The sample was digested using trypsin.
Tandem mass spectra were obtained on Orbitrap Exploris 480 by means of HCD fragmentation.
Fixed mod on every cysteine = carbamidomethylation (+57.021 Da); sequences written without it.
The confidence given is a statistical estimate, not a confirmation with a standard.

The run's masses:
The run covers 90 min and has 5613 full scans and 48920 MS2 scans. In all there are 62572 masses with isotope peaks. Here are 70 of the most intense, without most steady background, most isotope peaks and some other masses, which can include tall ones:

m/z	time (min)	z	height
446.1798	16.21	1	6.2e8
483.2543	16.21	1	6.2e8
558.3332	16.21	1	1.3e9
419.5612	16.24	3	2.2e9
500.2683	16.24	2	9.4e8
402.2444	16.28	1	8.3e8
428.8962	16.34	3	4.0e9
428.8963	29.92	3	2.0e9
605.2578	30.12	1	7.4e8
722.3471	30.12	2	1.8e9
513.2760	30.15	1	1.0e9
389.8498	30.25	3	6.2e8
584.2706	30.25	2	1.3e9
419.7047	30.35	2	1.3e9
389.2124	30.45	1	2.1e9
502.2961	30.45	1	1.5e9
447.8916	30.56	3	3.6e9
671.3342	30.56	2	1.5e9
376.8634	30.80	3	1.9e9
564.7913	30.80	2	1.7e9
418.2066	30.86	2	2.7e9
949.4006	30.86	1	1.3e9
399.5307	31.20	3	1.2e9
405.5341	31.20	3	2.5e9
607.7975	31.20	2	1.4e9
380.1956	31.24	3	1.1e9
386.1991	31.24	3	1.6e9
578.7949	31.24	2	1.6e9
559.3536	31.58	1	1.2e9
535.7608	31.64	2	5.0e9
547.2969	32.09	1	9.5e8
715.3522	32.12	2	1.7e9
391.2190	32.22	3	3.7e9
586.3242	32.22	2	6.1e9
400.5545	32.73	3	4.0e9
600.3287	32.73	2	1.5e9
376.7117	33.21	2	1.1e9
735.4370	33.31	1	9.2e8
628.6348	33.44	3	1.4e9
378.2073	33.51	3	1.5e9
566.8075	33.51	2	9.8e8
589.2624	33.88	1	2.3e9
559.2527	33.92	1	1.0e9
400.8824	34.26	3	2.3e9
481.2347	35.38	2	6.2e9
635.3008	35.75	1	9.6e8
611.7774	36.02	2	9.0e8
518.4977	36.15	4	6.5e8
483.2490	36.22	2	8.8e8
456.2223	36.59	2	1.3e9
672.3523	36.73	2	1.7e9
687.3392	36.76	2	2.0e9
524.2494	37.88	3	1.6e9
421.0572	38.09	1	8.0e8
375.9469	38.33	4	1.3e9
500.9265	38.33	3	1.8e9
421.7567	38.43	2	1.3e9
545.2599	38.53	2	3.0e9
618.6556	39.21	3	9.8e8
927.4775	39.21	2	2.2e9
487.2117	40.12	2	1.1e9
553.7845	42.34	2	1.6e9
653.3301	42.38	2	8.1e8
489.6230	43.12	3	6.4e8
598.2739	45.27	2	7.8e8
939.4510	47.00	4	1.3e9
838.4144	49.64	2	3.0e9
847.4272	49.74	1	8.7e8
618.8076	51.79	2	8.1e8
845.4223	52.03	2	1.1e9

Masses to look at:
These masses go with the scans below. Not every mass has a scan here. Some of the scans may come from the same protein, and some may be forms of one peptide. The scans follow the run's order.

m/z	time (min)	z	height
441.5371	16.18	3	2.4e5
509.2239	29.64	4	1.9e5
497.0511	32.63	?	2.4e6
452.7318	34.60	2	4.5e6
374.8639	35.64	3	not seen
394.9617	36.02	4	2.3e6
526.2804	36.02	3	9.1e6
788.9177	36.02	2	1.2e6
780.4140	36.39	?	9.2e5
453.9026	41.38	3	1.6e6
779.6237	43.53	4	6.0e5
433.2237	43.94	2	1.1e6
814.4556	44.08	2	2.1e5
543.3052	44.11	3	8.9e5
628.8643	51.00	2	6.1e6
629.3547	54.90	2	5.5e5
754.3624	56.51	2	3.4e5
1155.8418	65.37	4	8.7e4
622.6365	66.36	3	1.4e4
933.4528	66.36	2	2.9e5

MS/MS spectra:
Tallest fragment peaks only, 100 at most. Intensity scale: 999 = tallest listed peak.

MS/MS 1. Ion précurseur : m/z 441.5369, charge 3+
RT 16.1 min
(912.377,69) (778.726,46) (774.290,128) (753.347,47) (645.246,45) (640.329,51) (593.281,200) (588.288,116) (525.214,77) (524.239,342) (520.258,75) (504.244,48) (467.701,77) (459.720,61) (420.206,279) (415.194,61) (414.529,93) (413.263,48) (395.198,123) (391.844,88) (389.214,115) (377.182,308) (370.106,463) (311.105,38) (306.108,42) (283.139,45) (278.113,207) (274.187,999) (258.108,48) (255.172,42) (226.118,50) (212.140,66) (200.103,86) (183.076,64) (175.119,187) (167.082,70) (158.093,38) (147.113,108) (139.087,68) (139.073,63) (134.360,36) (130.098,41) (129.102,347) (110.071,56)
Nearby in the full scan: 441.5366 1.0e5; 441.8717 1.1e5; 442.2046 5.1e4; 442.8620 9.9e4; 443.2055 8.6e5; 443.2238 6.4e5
Ions assigned: 175.119 is y1 +R, 274.187 is y2 +V, 389.214 is y3 +D, 504.244 is y4 +N[+0.9840], 395.198 is y6(2+) +ER, 459.720 is y7(2+) +E, 524.239 is y8(2+) +E, 588.288 is y9(2+) +K, 467.701 is b7(2+), 525.214 is b8(2+) +D, 158.093 is y1-17, 212.140 is b2-64, 377.182 is a3, 420.206 is precursor-64(3+), 415.194 is int(EER)
Peptide candidates:
  M[+15.9949]KEEERN[+0.9840]DVR, 0.99
Source protein: hypothetical protein (DARMORV10_C01P20640.1, A0A816RB81)

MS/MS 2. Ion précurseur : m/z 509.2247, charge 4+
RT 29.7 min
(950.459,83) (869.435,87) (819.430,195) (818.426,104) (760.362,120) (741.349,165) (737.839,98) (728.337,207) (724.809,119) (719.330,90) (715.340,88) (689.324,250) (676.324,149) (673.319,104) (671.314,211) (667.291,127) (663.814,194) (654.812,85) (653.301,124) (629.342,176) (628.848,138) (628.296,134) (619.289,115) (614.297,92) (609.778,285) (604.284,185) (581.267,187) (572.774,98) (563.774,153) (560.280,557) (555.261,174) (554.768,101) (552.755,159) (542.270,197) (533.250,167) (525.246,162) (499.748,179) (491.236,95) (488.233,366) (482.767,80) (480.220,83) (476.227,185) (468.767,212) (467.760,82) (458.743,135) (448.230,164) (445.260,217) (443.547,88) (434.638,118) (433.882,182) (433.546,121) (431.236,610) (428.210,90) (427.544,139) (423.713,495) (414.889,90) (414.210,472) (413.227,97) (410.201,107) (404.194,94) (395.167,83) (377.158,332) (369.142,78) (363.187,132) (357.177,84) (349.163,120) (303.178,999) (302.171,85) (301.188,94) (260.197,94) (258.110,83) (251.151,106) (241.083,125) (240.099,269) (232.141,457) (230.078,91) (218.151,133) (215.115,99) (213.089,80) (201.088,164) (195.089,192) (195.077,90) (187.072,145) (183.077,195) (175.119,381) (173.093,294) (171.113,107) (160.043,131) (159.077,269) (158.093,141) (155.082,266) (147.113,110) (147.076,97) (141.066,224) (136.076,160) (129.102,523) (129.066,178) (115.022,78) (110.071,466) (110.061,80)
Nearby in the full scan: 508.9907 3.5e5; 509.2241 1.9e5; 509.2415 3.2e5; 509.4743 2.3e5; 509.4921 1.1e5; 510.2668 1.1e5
Ions assigned: 175.119 is y1 +R, 445.260 is y3 +NR, 302.171 is y5(2+) +TG, 423.713 is y8(2+) +GGE, 488.233 is y9(2+) +E, 552.755 is y10(2+) +E, 581.267 is y11(2+) +G, 609.778 is y12(2+) +G, 667.291 is y13(2+) +D, 724.809 is y14(2+) +D, 187.072 is b2 +GE, 158.093 is y1-17, 159.077 is a2
Peptide candidates:
  GEGKDVDDGGEEGGETGNRR, 0.99
Source protein: hypothetical protein (DARMORV10_C01P20640.1, A0A816RB81)

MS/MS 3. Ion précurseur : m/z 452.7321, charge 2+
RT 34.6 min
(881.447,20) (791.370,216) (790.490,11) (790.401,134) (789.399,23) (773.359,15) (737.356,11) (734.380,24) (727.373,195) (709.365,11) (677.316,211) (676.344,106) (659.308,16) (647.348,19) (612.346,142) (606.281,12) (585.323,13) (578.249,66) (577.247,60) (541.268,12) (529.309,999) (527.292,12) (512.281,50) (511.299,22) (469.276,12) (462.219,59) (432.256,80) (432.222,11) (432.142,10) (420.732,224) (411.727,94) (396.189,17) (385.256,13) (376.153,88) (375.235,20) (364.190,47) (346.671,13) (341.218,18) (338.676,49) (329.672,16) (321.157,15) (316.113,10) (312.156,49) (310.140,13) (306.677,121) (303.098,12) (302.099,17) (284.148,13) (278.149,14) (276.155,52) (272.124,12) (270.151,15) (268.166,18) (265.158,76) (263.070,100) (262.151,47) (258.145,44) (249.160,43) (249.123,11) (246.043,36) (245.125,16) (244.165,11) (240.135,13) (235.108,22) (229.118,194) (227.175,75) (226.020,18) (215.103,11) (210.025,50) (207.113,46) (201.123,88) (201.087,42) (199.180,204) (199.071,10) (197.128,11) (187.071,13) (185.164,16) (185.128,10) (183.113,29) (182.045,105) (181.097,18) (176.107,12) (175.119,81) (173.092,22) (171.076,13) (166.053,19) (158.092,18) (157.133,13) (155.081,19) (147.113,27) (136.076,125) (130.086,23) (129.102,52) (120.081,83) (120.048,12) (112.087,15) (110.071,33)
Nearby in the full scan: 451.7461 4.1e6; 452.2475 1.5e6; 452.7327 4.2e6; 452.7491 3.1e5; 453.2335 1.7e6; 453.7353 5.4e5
Ions assigned: 175.119 is y1 +R, 262.151 is y2 +S, 375.235 is y3 +L, 432.256 is y4 +G, 529.309 is y5 +P, 265.158 is y5(2+), 676.344 is y6 +M[+15.9949], 338.676 is y6(2+), 791.370 is y7 +D, 396.189 is y7(2+), 229.118 is b2 +ID, 376.153 is b3 +M[+15.9949], 158.092 is y1-17, 245.125 is y2-17, 511.299 is y5-18, 512.281 is y5-17, 612.346 is y6-64, 306.677 is y6-64(2+), 329.672 is y6-18(2+), 727.373 is y7-64, 773.359 is y7-18, 364.190 is y7-64(2+), 312.156 is b3-64, 201.123 is a2, 420.732 is precursor-64(2+), 155.081 is int(PG), 240.135 is int(GLS-18), 258.145 is int(GLS), 263.070 is int(DM[+15.9949]), 268.166 is int(PGL), 112.087 is immonium R-17
Peptide candidates:
  IDM[+15.9949]PGLSR, 0.99
Source protein: hypothetical protein (DARMORV10_C01P20640.1, A0A816RB81)

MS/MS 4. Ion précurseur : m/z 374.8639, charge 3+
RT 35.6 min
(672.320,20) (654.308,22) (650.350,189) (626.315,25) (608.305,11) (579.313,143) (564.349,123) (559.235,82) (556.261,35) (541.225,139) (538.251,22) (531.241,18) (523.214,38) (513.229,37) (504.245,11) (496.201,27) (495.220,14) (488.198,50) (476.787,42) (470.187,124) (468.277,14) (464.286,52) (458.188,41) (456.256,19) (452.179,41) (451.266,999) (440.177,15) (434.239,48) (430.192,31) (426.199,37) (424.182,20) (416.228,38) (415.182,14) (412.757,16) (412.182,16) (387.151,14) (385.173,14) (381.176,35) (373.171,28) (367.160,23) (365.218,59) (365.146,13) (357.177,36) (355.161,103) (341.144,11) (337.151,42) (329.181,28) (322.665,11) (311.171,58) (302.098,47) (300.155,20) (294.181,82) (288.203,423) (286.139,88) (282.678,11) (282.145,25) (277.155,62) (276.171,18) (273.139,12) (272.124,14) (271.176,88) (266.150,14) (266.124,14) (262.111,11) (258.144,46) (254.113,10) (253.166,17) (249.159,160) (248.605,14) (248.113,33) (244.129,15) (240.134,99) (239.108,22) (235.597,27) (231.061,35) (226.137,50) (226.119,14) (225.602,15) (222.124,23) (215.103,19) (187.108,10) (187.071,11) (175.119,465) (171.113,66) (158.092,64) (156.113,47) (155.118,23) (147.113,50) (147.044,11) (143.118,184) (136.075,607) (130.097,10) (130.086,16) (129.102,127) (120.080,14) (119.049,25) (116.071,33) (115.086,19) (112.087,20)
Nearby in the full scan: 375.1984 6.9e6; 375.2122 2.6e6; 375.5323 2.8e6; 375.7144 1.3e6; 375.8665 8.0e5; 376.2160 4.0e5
Ions assigned: 175.119 is y1 +R, 288.203 is y2 +L, 451.266 is y3 +Y, 226.137 is y3(2+), 564.349 is y4 +L, 282.678 is y4(2+), 258.144 is b2 +EK, 373.171 is b3 +D, 488.198 is b4 +D, 559.235 is b5 +A, 672.320 is b6 +L, 158.092 is y1-17, 271.176 is y2-17, 434.239 is y3-17, 240.134 is b2-18, 355.161 is b3-18, 470.187 is b4-18, 235.597 is b4-18(2+), 541.225 is b5-18, 654.308 is b6-18, 531.241 is a5, 187.071 is int(DA), 231.061 is int(DD), 244.129 is int(KD), 249.159 is int(LY-28), 277.155 is int(LY), 300.155 is int(DAL), 302.098 is int(DDA), 415.182 is int(DDAL), 430.192 is int(KDDA), 112.087 is immonium R-17, 136.075 is immonium Y
Peptide candidates:
  EKDDALYLR, 0.99
Source protein: hypothetical protein (DARMORV10_C01P20640.1, A0A816RB81)

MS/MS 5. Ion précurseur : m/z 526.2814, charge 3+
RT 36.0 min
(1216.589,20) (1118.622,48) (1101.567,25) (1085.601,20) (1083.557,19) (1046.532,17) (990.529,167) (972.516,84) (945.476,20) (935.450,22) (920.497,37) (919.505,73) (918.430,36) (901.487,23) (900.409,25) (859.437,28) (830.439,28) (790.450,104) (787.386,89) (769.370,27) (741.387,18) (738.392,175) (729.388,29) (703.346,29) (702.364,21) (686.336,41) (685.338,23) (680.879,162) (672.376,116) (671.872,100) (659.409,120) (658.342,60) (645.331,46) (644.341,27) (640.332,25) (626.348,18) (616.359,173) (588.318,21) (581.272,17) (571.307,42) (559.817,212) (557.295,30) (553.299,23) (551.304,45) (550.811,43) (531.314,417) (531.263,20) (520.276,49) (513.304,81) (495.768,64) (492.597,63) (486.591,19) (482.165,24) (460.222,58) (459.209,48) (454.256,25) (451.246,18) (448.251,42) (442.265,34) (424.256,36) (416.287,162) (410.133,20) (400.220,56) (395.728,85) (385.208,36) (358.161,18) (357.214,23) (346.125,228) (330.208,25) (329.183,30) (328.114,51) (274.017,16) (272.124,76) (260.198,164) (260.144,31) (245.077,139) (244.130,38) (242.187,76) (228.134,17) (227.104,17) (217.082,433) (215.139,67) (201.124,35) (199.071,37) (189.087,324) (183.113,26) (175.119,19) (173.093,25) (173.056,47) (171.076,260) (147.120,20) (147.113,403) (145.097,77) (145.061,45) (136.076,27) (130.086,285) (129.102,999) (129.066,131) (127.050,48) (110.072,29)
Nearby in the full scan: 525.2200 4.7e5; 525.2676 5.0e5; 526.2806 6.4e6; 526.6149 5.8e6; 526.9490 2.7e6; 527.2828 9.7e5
Ions assigned: 147.113 is y1 +K, 260.198 is y2 +L, 416.287 is y4 +GV, 531.314 is y5 +N[+0.9840], 659.409 is y6 +K, 330.208 is y6(2+), 790.450 is y7 +M, 395.728 is y7(2+), 990.529 is y9 +AE, 495.768 is y9(2+), 1118.622 is y10 +K, 559.817 is y10(2+), 616.359 is y11(2+) +I, 680.879 is y12(2+) +E, 454.256 is y12(3+), 738.392 is y13(2+) +D, 492.597 is y13(3+), 217.082 is b2 +TD, 346.125 is b3 +E, 459.209 is b4 +I, 658.342 is b6 +KA, 787.386 is b7 +E, 918.430 is b8 +M, 581.272 is b10(2+) +KN[+0.9840], 129.102 is y1-18, 130.086 is y1-17, 242.187 is y2-18, 901.487 is y8-18, 451.246 is y8-18(2+), 972.516 is y9-18, 550.811 is y10-18(2+), 551.304 is y10-17(2+), 671.872 is y12-18(2+), 729.388 is y13-18(2+), 199.071 is b2-18, 328.114 is b3-18, 640.332 is b6-18, 769.370 is b7-18, 900.409 is b8-18, 189.087 is a2, 520.276 is precursor-18(3+), 145.061 is int(N[+0.9840]G-28), 173.056 is int(N[+0.9840]G), 244.130 is int(KN[+0.9840]), 245.077 is int(DE), 260.144 is int(MK), 272.124 is int(N[+0.9840]GV), 329.183 is int(KAE), 358.161 is int(DEI), 385.208 is int(N[+0.9840]GVL), 400.220 is int(KN[+0.9840]GV), 442.265 is int(EIKA), 460.222 is int(KAEM), 672.376 is y12-18(2+)+i
Peptide candidates:
  TDEIKAEMKN[+0.9840]GVLK, 0.99
Source protein: hypothetical protein (DARMORV10_C01P20640.1, A0A816RB81)

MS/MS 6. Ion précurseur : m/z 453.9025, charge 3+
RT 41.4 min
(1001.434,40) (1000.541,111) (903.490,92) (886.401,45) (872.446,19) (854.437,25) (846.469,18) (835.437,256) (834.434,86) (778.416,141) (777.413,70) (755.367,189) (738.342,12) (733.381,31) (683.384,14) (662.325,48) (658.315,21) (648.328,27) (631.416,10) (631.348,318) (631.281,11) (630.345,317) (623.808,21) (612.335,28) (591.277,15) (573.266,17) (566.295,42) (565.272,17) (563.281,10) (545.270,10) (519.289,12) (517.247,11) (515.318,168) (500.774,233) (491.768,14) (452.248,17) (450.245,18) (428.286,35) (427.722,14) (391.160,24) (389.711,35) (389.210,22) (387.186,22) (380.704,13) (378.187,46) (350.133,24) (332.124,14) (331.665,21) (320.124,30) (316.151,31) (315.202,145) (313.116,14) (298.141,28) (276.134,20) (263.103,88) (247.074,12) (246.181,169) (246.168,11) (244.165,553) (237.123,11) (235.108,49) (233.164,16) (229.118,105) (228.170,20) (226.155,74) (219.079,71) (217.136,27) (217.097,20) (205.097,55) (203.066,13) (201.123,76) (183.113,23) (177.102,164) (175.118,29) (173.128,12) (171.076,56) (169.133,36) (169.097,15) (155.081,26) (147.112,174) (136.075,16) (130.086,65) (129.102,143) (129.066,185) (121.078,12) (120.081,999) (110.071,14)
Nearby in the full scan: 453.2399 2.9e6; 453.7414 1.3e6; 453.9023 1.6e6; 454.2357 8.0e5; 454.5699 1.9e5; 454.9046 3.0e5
Compared with scan 3, this peptide measures about 455.24 Da heavier. Recurring here: that scan's b2. Moved by the same mass, divided by the ion's charge: scan 3's y6(2+) to 566.295 (y10(2+) here), y7(2+) to 623.808 (y11(2+) here).
Ions assigned: 147.112 is y1 +K, 246.181 is y2 +V, 733.381 is y6, 846.469 is y7 +L, 903.490 is y8 +G, 452.248 is y8(2+), 1000.541 is y9 +P, 500.774 is y9(2+), 566.295 is y10(2+) +M, 623.808 is y11(2+) +D, 229.118 is b2 +ID, 129.102 is y1-18, 130.086 is y1-17, 228.170 is y2-18, 491.768 is y9-18(2+), 201.123 is a2
Peptide candidates:
  IDMPGLSREDVK, 0.99
Source protein: hypothetical protein (DARMORV10_C01P20640.1, A0A816RB81)
Probably mixed in: AGFDSLAPK [z=2] - 129.066 is b2, 244.165 is y2, 276.134 is b3, 315.202 is y3, 391.160 is b4, 428.286 is y4, 515.318 is y5, 591.277 is b6, 630.345 is y6, 777.413 is y7, 834.434 is y8

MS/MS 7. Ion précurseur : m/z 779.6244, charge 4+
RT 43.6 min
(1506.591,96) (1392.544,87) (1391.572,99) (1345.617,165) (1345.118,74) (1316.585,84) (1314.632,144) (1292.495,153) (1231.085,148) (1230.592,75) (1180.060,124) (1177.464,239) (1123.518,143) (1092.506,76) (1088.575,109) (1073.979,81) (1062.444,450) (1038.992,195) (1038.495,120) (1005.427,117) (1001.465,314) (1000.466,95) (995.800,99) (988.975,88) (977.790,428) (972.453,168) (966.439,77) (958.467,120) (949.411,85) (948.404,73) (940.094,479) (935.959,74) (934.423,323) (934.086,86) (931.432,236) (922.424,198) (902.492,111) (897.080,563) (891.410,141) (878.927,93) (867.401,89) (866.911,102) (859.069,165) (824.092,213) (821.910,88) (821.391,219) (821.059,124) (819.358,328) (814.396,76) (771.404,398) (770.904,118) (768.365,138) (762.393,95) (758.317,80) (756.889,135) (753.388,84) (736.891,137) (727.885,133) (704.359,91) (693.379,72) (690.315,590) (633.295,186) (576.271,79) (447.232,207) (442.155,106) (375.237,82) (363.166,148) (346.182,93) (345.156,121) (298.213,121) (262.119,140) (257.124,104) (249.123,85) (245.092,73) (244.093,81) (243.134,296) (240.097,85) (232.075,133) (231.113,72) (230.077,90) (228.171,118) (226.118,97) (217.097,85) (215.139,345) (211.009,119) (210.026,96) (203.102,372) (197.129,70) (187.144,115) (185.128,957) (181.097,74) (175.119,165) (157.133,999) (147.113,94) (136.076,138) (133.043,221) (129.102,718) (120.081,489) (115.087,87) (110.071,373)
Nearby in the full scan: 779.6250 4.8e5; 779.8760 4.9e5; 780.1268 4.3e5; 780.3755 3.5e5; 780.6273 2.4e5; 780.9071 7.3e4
Ions assigned: 175.119 is y1 +R, 346.182 is y3 +GN, 447.232 is y4 +T, 576.271 is y5 +E, 633.295 is y6 +G, 690.315 is y7 +G, 819.358 is y8 +E, 948.404 is y9 +E, 1005.427 is y10 +G, 1062.444 is y11 +G, 1177.464 is y12 +D, 1292.495 is y13 +D, 1391.572 is y14 +V, 1506.591 is y15 +D, 1073.979 is y21(2+), 1123.518 is y22(2+) +V, 1180.060 is y23(2+) +L, 1230.592 is y24(2+) +T, 859.069 is y25(3+) +D, 1345.118 is y26(2+) +N, 897.080 is y26(3+), 940.094 is y27(3+) +E, 977.790 is y28(3+) +L, 1001.465 is y29(3+) +A, 185.128 is b2 +LA, 298.213 is b3 +L, 704.359 is b20(3+), 157.133 is a2, 187.144 is int(TL-28), 197.129 is int(TL-18), 215.139 is int(TL), 230.077 is int(ND), 243.134 is int(LE), 244.093 is int(EN), 949.411 is y9+i, 1231.085 is y24(2+)+i, 1345.617 is y26(2+)+i
Peptide candidates:
  LALENDTLVIRGEGKDVDDGGEEGGETGNR, 0.99
Source protein: hypothetical protein (DARMORV10_C01P20640.1, A0A816RB81)

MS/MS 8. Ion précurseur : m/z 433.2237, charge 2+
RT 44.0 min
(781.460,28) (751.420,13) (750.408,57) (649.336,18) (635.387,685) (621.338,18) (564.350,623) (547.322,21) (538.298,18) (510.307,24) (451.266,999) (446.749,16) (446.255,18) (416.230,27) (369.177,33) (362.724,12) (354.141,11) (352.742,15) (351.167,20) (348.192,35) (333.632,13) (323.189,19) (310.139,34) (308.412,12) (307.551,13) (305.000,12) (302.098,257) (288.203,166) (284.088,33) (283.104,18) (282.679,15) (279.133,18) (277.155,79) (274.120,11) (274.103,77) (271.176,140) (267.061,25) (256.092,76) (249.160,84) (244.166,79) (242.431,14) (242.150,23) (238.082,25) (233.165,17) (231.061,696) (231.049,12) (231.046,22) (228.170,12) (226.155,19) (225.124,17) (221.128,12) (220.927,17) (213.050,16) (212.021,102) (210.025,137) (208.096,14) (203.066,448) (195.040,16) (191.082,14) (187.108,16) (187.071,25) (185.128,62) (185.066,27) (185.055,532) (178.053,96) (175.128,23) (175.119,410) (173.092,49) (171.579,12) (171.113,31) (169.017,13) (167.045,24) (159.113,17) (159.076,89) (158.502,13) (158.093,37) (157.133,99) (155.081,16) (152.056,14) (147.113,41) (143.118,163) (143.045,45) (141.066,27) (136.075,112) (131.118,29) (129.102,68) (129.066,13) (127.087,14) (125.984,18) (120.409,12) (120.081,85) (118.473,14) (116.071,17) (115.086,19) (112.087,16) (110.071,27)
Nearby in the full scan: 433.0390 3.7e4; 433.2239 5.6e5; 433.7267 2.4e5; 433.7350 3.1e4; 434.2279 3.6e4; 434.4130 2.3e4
Compared with scan 4, the neutral mass is about 257.14 Da lighter. Recurring here: scan 4's y1, y2, y3, y4 and y4(2+). Shifted by that mass: that scan's b4 to 231.061 (b2 here), b5 to 302.098 (b3 here).
Ions assigned: 175.119 is y1 +R, 288.203 is y2 +L, 451.266 is y3 +Y, 564.350 is y4 +L, 282.679 is y4(2+), 635.387 is y5 +A, 750.408 is y6 +D, 231.061 is b2 +DD, 302.098 is b3 +A, 158.093 is y1-17, 271.176 is y2-17, 547.322 is y4-17, 213.050 is b2-18, 284.088 is b3-18, 203.066 is a2, 274.103 is a3, 157.133 is int(AL-28), 159.076 is int(DA-28), 185.128 is int(AL), 187.071 is int(DA), 249.160 is int(LY-28), 277.155 is int(LY), 348.192 is int(ALY), 112.087 is immonium R-17, 136.075 is immonium Y
Peptide candidates:
  DDALYLR, 0.99
Source protein: hypothetical protein (DARMORV10_C01P20640.1, A0A816RB81)

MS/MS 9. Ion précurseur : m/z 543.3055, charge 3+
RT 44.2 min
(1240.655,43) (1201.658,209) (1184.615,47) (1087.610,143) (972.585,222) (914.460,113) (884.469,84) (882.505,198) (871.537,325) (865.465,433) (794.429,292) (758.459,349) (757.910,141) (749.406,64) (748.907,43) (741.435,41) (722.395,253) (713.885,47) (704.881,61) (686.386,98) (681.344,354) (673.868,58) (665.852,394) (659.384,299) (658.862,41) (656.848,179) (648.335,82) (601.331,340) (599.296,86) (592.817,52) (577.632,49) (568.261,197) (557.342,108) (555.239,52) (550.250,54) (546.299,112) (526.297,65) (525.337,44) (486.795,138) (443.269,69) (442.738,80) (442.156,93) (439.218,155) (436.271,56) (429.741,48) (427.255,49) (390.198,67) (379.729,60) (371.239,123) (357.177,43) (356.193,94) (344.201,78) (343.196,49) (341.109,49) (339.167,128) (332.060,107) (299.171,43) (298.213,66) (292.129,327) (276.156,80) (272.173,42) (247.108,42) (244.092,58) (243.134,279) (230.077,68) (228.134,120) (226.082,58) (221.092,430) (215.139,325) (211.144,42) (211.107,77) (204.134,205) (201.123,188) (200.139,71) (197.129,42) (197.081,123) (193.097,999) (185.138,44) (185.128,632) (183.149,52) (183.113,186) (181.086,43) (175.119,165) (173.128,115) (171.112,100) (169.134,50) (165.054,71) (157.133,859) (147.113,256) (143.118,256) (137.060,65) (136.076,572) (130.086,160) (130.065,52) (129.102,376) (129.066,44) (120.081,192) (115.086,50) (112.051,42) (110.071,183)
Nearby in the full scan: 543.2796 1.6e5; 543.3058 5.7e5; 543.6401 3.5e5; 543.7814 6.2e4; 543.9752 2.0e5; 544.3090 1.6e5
Against scan 7, this peptide measures about 1487.57 Da lighter. The peaks in common include scan 7's b2 and b3. Shifted by that mass, divided by the ion's charge: that scan's y22(2+) to 379.729 (y7(2+) here), y23(2+) to 436.271 (y8(2+) here), y24(2+) to 486.795 (y9(2+) here), y26(2+) to 601.331 (y11(2+) here).
Ions assigned: 147.113 is y1 +K, 204.134 is y2 +G, 390.198 is y4 +GE, 546.299 is y5 +R, 659.384 is y6 +I, 758.459 is y7 +V, 379.729 is y7(2+), 871.537 is y8 +L, 436.271 is y8(2+), 972.585 is y9 +T, 486.795 is y9(2+), 1087.610 is y10 +D, 1201.658 is y11 +N, 601.331 is y11(2+), 665.852 is y12(2+) +E, 722.395 is y13(2+) +L, 757.910 is y14(2+) +A, 185.128 is b2 +LA, 298.213 is b3 +L, 427.255 is b4 +E, 129.102 is y1-18, 130.086 is y1-17, 592.817 is y11-17(2+), 656.848 is y12-18(2+), 713.885 is y13-17(2+), 748.907 is y14-18(2+), 749.406 is y14-17(2+), 157.133 is a2, 226.082 is int(GEG-18), 244.092 is int(GEG), 339.167 is int(LEN-18), 357.177 is int(LEN)
Peptide candidates:
  LALENDTLVIRGEGK, 0.99
Source protein: hypothetical protein (DARMORV10_C01P20640.1, A0A816RB81)

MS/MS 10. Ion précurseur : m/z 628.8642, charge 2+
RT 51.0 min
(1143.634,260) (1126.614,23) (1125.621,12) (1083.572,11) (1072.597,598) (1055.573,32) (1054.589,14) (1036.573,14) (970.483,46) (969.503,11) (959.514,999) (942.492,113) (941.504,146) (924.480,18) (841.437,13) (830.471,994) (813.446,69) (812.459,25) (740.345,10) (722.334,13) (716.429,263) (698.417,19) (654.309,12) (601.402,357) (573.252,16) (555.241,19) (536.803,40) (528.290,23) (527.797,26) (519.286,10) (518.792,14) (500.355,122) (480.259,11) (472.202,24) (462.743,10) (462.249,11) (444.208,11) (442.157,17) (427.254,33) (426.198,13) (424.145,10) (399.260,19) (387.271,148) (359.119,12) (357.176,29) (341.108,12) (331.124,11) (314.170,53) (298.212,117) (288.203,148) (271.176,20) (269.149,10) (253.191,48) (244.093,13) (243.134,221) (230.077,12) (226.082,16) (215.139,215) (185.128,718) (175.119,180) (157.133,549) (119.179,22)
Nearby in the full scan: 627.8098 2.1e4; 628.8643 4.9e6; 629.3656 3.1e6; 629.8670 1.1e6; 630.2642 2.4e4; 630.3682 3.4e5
Against scan 9, the neutral mass is about 371.18 Da lighter. Shared peaks include scan 9's b2, b3 and b4. Shifted by that mass: scan 9's y5 to 175.119 (y1 here), y6 to 288.203 (y2 here), y7 to 387.271 (y3 here), y8 to 500.355 (y4 here), y9 to 601.402 (y5 here).
Ions assigned: 175.119 is y1 +R, 288.203 is y2 +I, 387.271 is y3 +V, 500.355 is y4 +L, 601.402 is y5 +T, 716.429 is y6 +D, 830.471 is y7 +N, 959.514 is y8 +E, 480.259 is y8(2+), 1072.597 is y9 +L, 536.803 is y9(2+), 1143.634 is y10 +A, 185.128 is b2 +LA, 298.212 is b3 +L, 427.254 is b4 +E, 271.176 is y2-17, 698.417 is y6-18, 812.459 is y7-18, 813.446 is y7-17, 941.504 is y8-18, 942.492 is y8-17, 1054.589 is y9-18, 1055.573 is y9-17, 527.797 is y9-18(2+), 528.290 is y9-17(2+), 1125.621 is y10-18, 1126.614 is y10-17, 740.345 is b7-17, 157.133 is a2, 399.260 is a4, 215.139 is int(TL), 226.082 is int(EN-18), 230.077 is int(ND), 243.134 is int(LE), 244.093 is int(EN), 314.170 is int(ALE), 331.124 is int(NDT), 341.108 is int(END-18), 357.176 is int(LEN), 359.119 is int(END), 444.208 is int(NDTL), 472.202 is int(LEND)
Peptide candidates:
  LALENDTLVIR, 0.99
Source protein: hypothetical protein (DARMORV10_C01P20640.1, A0A816RB81)

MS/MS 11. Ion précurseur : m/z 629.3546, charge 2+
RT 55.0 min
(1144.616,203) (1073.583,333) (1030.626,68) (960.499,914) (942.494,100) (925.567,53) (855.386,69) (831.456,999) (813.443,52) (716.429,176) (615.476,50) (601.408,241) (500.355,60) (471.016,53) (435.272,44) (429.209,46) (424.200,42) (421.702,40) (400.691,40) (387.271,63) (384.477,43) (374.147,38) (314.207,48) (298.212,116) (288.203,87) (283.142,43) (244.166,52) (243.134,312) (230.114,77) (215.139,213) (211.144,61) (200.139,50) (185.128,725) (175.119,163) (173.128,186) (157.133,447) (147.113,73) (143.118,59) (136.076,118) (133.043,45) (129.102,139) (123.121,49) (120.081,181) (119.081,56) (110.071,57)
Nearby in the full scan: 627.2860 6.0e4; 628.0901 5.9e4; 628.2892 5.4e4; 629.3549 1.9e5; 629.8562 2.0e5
Against scan 10, this peptide measures about 0.98 Da heavier. Recurring here: that scan's b2, b3, y1, y2, y3, y4, y5 and y6. Moved by the same mass: that scan's y7 to 831.456, y8 to 960.499, y9 to 1073.583, y10 to 1144.616.
Ions assigned: 175.119 is y1 +R, 288.203 is y2 +I, 387.271 is y3 +V, 500.355 is y4 +L, 601.408 is y5 +T, 716.429 is y6 +D, 831.456 is y7 +N[+0.9840], 960.499 is y8 +E, 1073.583 is y9 +L, 1144.616 is y10 +A, 185.128 is b2 +LA, 298.212 is b3 +L, 813.443 is y7-18, 942.494 is y8-18, 157.133 is a2, 215.139 is int(TL), 243.134 is int(LE), 314.207 is int(TLV)
Peptide candidates:
  LALEN[+0.9840]DTLVIR, 0.99
Source protein: hypothetical protein (DARMORV10_C01P20640.1, A0A816RB81)

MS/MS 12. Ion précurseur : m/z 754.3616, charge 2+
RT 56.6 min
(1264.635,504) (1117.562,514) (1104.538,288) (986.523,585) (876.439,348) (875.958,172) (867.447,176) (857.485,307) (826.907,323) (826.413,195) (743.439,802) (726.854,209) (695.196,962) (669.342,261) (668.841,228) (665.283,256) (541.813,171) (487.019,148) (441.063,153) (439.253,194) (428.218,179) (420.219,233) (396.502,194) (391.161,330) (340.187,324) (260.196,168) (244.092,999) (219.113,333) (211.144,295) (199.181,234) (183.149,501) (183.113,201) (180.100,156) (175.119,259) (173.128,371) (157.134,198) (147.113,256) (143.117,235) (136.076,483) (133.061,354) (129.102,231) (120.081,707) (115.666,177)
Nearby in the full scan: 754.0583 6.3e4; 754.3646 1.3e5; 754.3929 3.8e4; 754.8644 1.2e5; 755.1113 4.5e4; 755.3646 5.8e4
Ions assigned: 175.119 is y1 +R, 420.219 is y4 +SAS, 743.439 is y7 +PLL, 857.485 is y8 +N, 986.523 is y9 +E, 1117.562 is y10 +M, 1264.635 is y11 +F, 244.092 is b2 +DQ, 391.161 is b3 +F, 120.081 is immonium F
Peptide candidates:
  DQFMENPLLSASR, 0.99
Source protein: hypothetical protein (DARMORV10_C01P20640.1, A0A816RB81)

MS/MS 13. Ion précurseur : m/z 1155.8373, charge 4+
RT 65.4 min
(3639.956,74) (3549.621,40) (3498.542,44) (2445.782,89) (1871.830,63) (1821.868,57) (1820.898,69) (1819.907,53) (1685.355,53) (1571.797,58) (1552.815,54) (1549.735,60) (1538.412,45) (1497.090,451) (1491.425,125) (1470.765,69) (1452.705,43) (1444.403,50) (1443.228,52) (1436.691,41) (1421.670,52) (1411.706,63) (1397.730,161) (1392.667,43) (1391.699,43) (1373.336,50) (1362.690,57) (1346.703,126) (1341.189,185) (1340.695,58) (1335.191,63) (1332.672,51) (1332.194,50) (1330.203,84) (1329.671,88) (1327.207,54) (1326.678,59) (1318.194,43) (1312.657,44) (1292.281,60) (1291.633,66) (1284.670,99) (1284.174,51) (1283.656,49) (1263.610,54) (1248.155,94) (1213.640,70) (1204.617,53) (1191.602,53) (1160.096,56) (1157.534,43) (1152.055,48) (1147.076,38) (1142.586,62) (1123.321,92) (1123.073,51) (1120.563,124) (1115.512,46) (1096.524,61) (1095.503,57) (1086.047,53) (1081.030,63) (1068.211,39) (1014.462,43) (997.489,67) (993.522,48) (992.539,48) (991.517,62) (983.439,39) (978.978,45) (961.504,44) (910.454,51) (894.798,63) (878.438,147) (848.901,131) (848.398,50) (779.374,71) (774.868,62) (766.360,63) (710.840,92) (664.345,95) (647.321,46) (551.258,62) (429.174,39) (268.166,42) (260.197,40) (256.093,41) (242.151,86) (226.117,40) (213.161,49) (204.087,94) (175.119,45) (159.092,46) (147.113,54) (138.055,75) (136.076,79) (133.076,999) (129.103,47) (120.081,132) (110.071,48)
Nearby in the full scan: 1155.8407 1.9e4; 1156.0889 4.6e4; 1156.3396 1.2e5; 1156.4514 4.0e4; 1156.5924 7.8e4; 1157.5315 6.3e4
Ions assigned: nothing assigned
Peptide candidates: unidentified

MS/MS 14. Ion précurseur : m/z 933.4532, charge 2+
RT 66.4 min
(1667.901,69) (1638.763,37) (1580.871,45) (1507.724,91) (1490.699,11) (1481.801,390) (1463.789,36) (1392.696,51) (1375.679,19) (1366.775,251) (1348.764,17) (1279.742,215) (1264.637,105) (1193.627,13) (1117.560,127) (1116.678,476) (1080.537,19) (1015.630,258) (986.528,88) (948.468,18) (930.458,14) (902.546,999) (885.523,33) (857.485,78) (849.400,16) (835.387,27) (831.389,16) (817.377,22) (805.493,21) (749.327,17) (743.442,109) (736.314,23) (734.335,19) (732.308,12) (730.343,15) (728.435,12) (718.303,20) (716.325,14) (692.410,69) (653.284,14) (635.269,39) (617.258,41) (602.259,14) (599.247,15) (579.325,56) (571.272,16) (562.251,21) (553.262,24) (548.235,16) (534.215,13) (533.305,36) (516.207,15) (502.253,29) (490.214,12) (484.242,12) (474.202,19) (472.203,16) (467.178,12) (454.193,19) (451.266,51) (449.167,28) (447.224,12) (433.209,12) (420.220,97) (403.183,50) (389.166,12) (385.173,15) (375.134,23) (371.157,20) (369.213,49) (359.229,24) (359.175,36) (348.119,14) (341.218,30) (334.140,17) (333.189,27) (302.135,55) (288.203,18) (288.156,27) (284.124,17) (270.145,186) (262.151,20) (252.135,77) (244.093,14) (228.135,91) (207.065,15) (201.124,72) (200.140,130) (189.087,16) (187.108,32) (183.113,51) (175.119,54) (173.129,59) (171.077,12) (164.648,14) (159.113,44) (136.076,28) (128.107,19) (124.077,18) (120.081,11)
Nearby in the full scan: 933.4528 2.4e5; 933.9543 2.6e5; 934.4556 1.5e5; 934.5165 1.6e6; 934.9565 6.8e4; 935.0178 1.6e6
Relative to scan 12, this peptide measures about 358.18 Da heavier. Recurring here: scan 12's y1, y4, y7, y8, y9, y10 and y11. Moved by the same mass: scan 12's b3 to 749.327 (b6 here).
Ions assigned: 175.119 is y1 +R, 262.151 is y2 +S, 333.189 is y3 +A, 420.220 is y4 +S, 533.305 is y5 +L, 743.442 is y7 +PL, 857.485 is y8 +N, 986.528 is y9 +E, 1117.560 is y10 +M, 1264.637 is y11 +F, 1392.696 is y12 +Q, 1507.724 is y13 +D, 1638.763 is y14 +M, 228.135 is b2 +NL, 359.175 is b3 +M, 474.202 is b4 +D, 602.259 is b5 +Q, 749.327 is b6 +F, 1375.679 is y12-17, 1490.699 is y13-17, 732.308 is b6-17, 200.140 is a2, 375.134 is int(MDQ), 120.081 is immonium F
Peptide candidates:
  NLMDQFMENPLLSASR, 0.99
Source protein: hypothetical protein (DARMORV10_C01P20640.1, A0A816RB81)

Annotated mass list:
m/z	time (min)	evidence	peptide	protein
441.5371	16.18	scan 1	M[+15.9949]KEEERN[+0.9840]DVR	hypothetical protein (A0A816RB81)
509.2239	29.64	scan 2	GEGKDVDDGGEEGGETGNRR	hypothetical protein (A0A816RB81)
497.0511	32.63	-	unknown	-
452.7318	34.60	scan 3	IDM[+15.9949]PGLSR	hypothetical protein (A0A816RB81)
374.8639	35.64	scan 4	EKDDALYLR	hypothetical protein (A0A816RB81)
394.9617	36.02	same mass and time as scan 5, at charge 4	TDEIKAEMKN[+0.9840]GVLK	hypothetical protein (A0A816RB81)
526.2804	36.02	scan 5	TDEIKAEMKN[+0.9840]GVLK	hypothetical protein (A0A816RB81)
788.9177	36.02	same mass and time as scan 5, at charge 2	TDEIKAEMKN[+0.9840]GVLK	hypothetical protein (A0A816RB81)
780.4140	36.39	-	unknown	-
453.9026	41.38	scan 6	IDMPGLSREDVK	hypothetical protein (A0A816RB81)
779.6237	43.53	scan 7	LALENDTLVIRGEGKDVDDGGEEGGETGNR	hypothetical protein (A0A816RB81)
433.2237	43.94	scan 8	DDALYLR	hypothetical protein (A0A816RB81)
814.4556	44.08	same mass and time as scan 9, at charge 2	LALENDTLVIRGEGK	hypothetical protein (A0A816RB81)
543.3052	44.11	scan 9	LALENDTLVIRGEGK	hypothetical protein (A0A816RB81)
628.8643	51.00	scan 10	LALENDTLVIR	hypothetical protein (A0A816RB81)
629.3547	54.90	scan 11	LALEN[+0.9840]DTLVIR	hypothetical protein (A0A816RB81)
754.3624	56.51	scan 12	DQFMENPLLSASR	hypothetical protein (A0A816RB81)
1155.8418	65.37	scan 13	unknown	-
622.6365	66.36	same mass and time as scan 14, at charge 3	NLMDQFMENPLLSASR	hypothetical protein (A0A816RB81)
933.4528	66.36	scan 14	NLMDQFMENPLLSASR	hypothetical protein (A0A816RB81)

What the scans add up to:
- Scans 1, 2, 3, 4, 5, 6, 7, 8, 9, 10, 11, 12 and 14: 12 peptides of hypothetical protein (DARMORV10_C01P20640.1, A0A816RB81). These scans cover residues 85-100, 115-166, 180-193 and 199-208 of its 213 residues.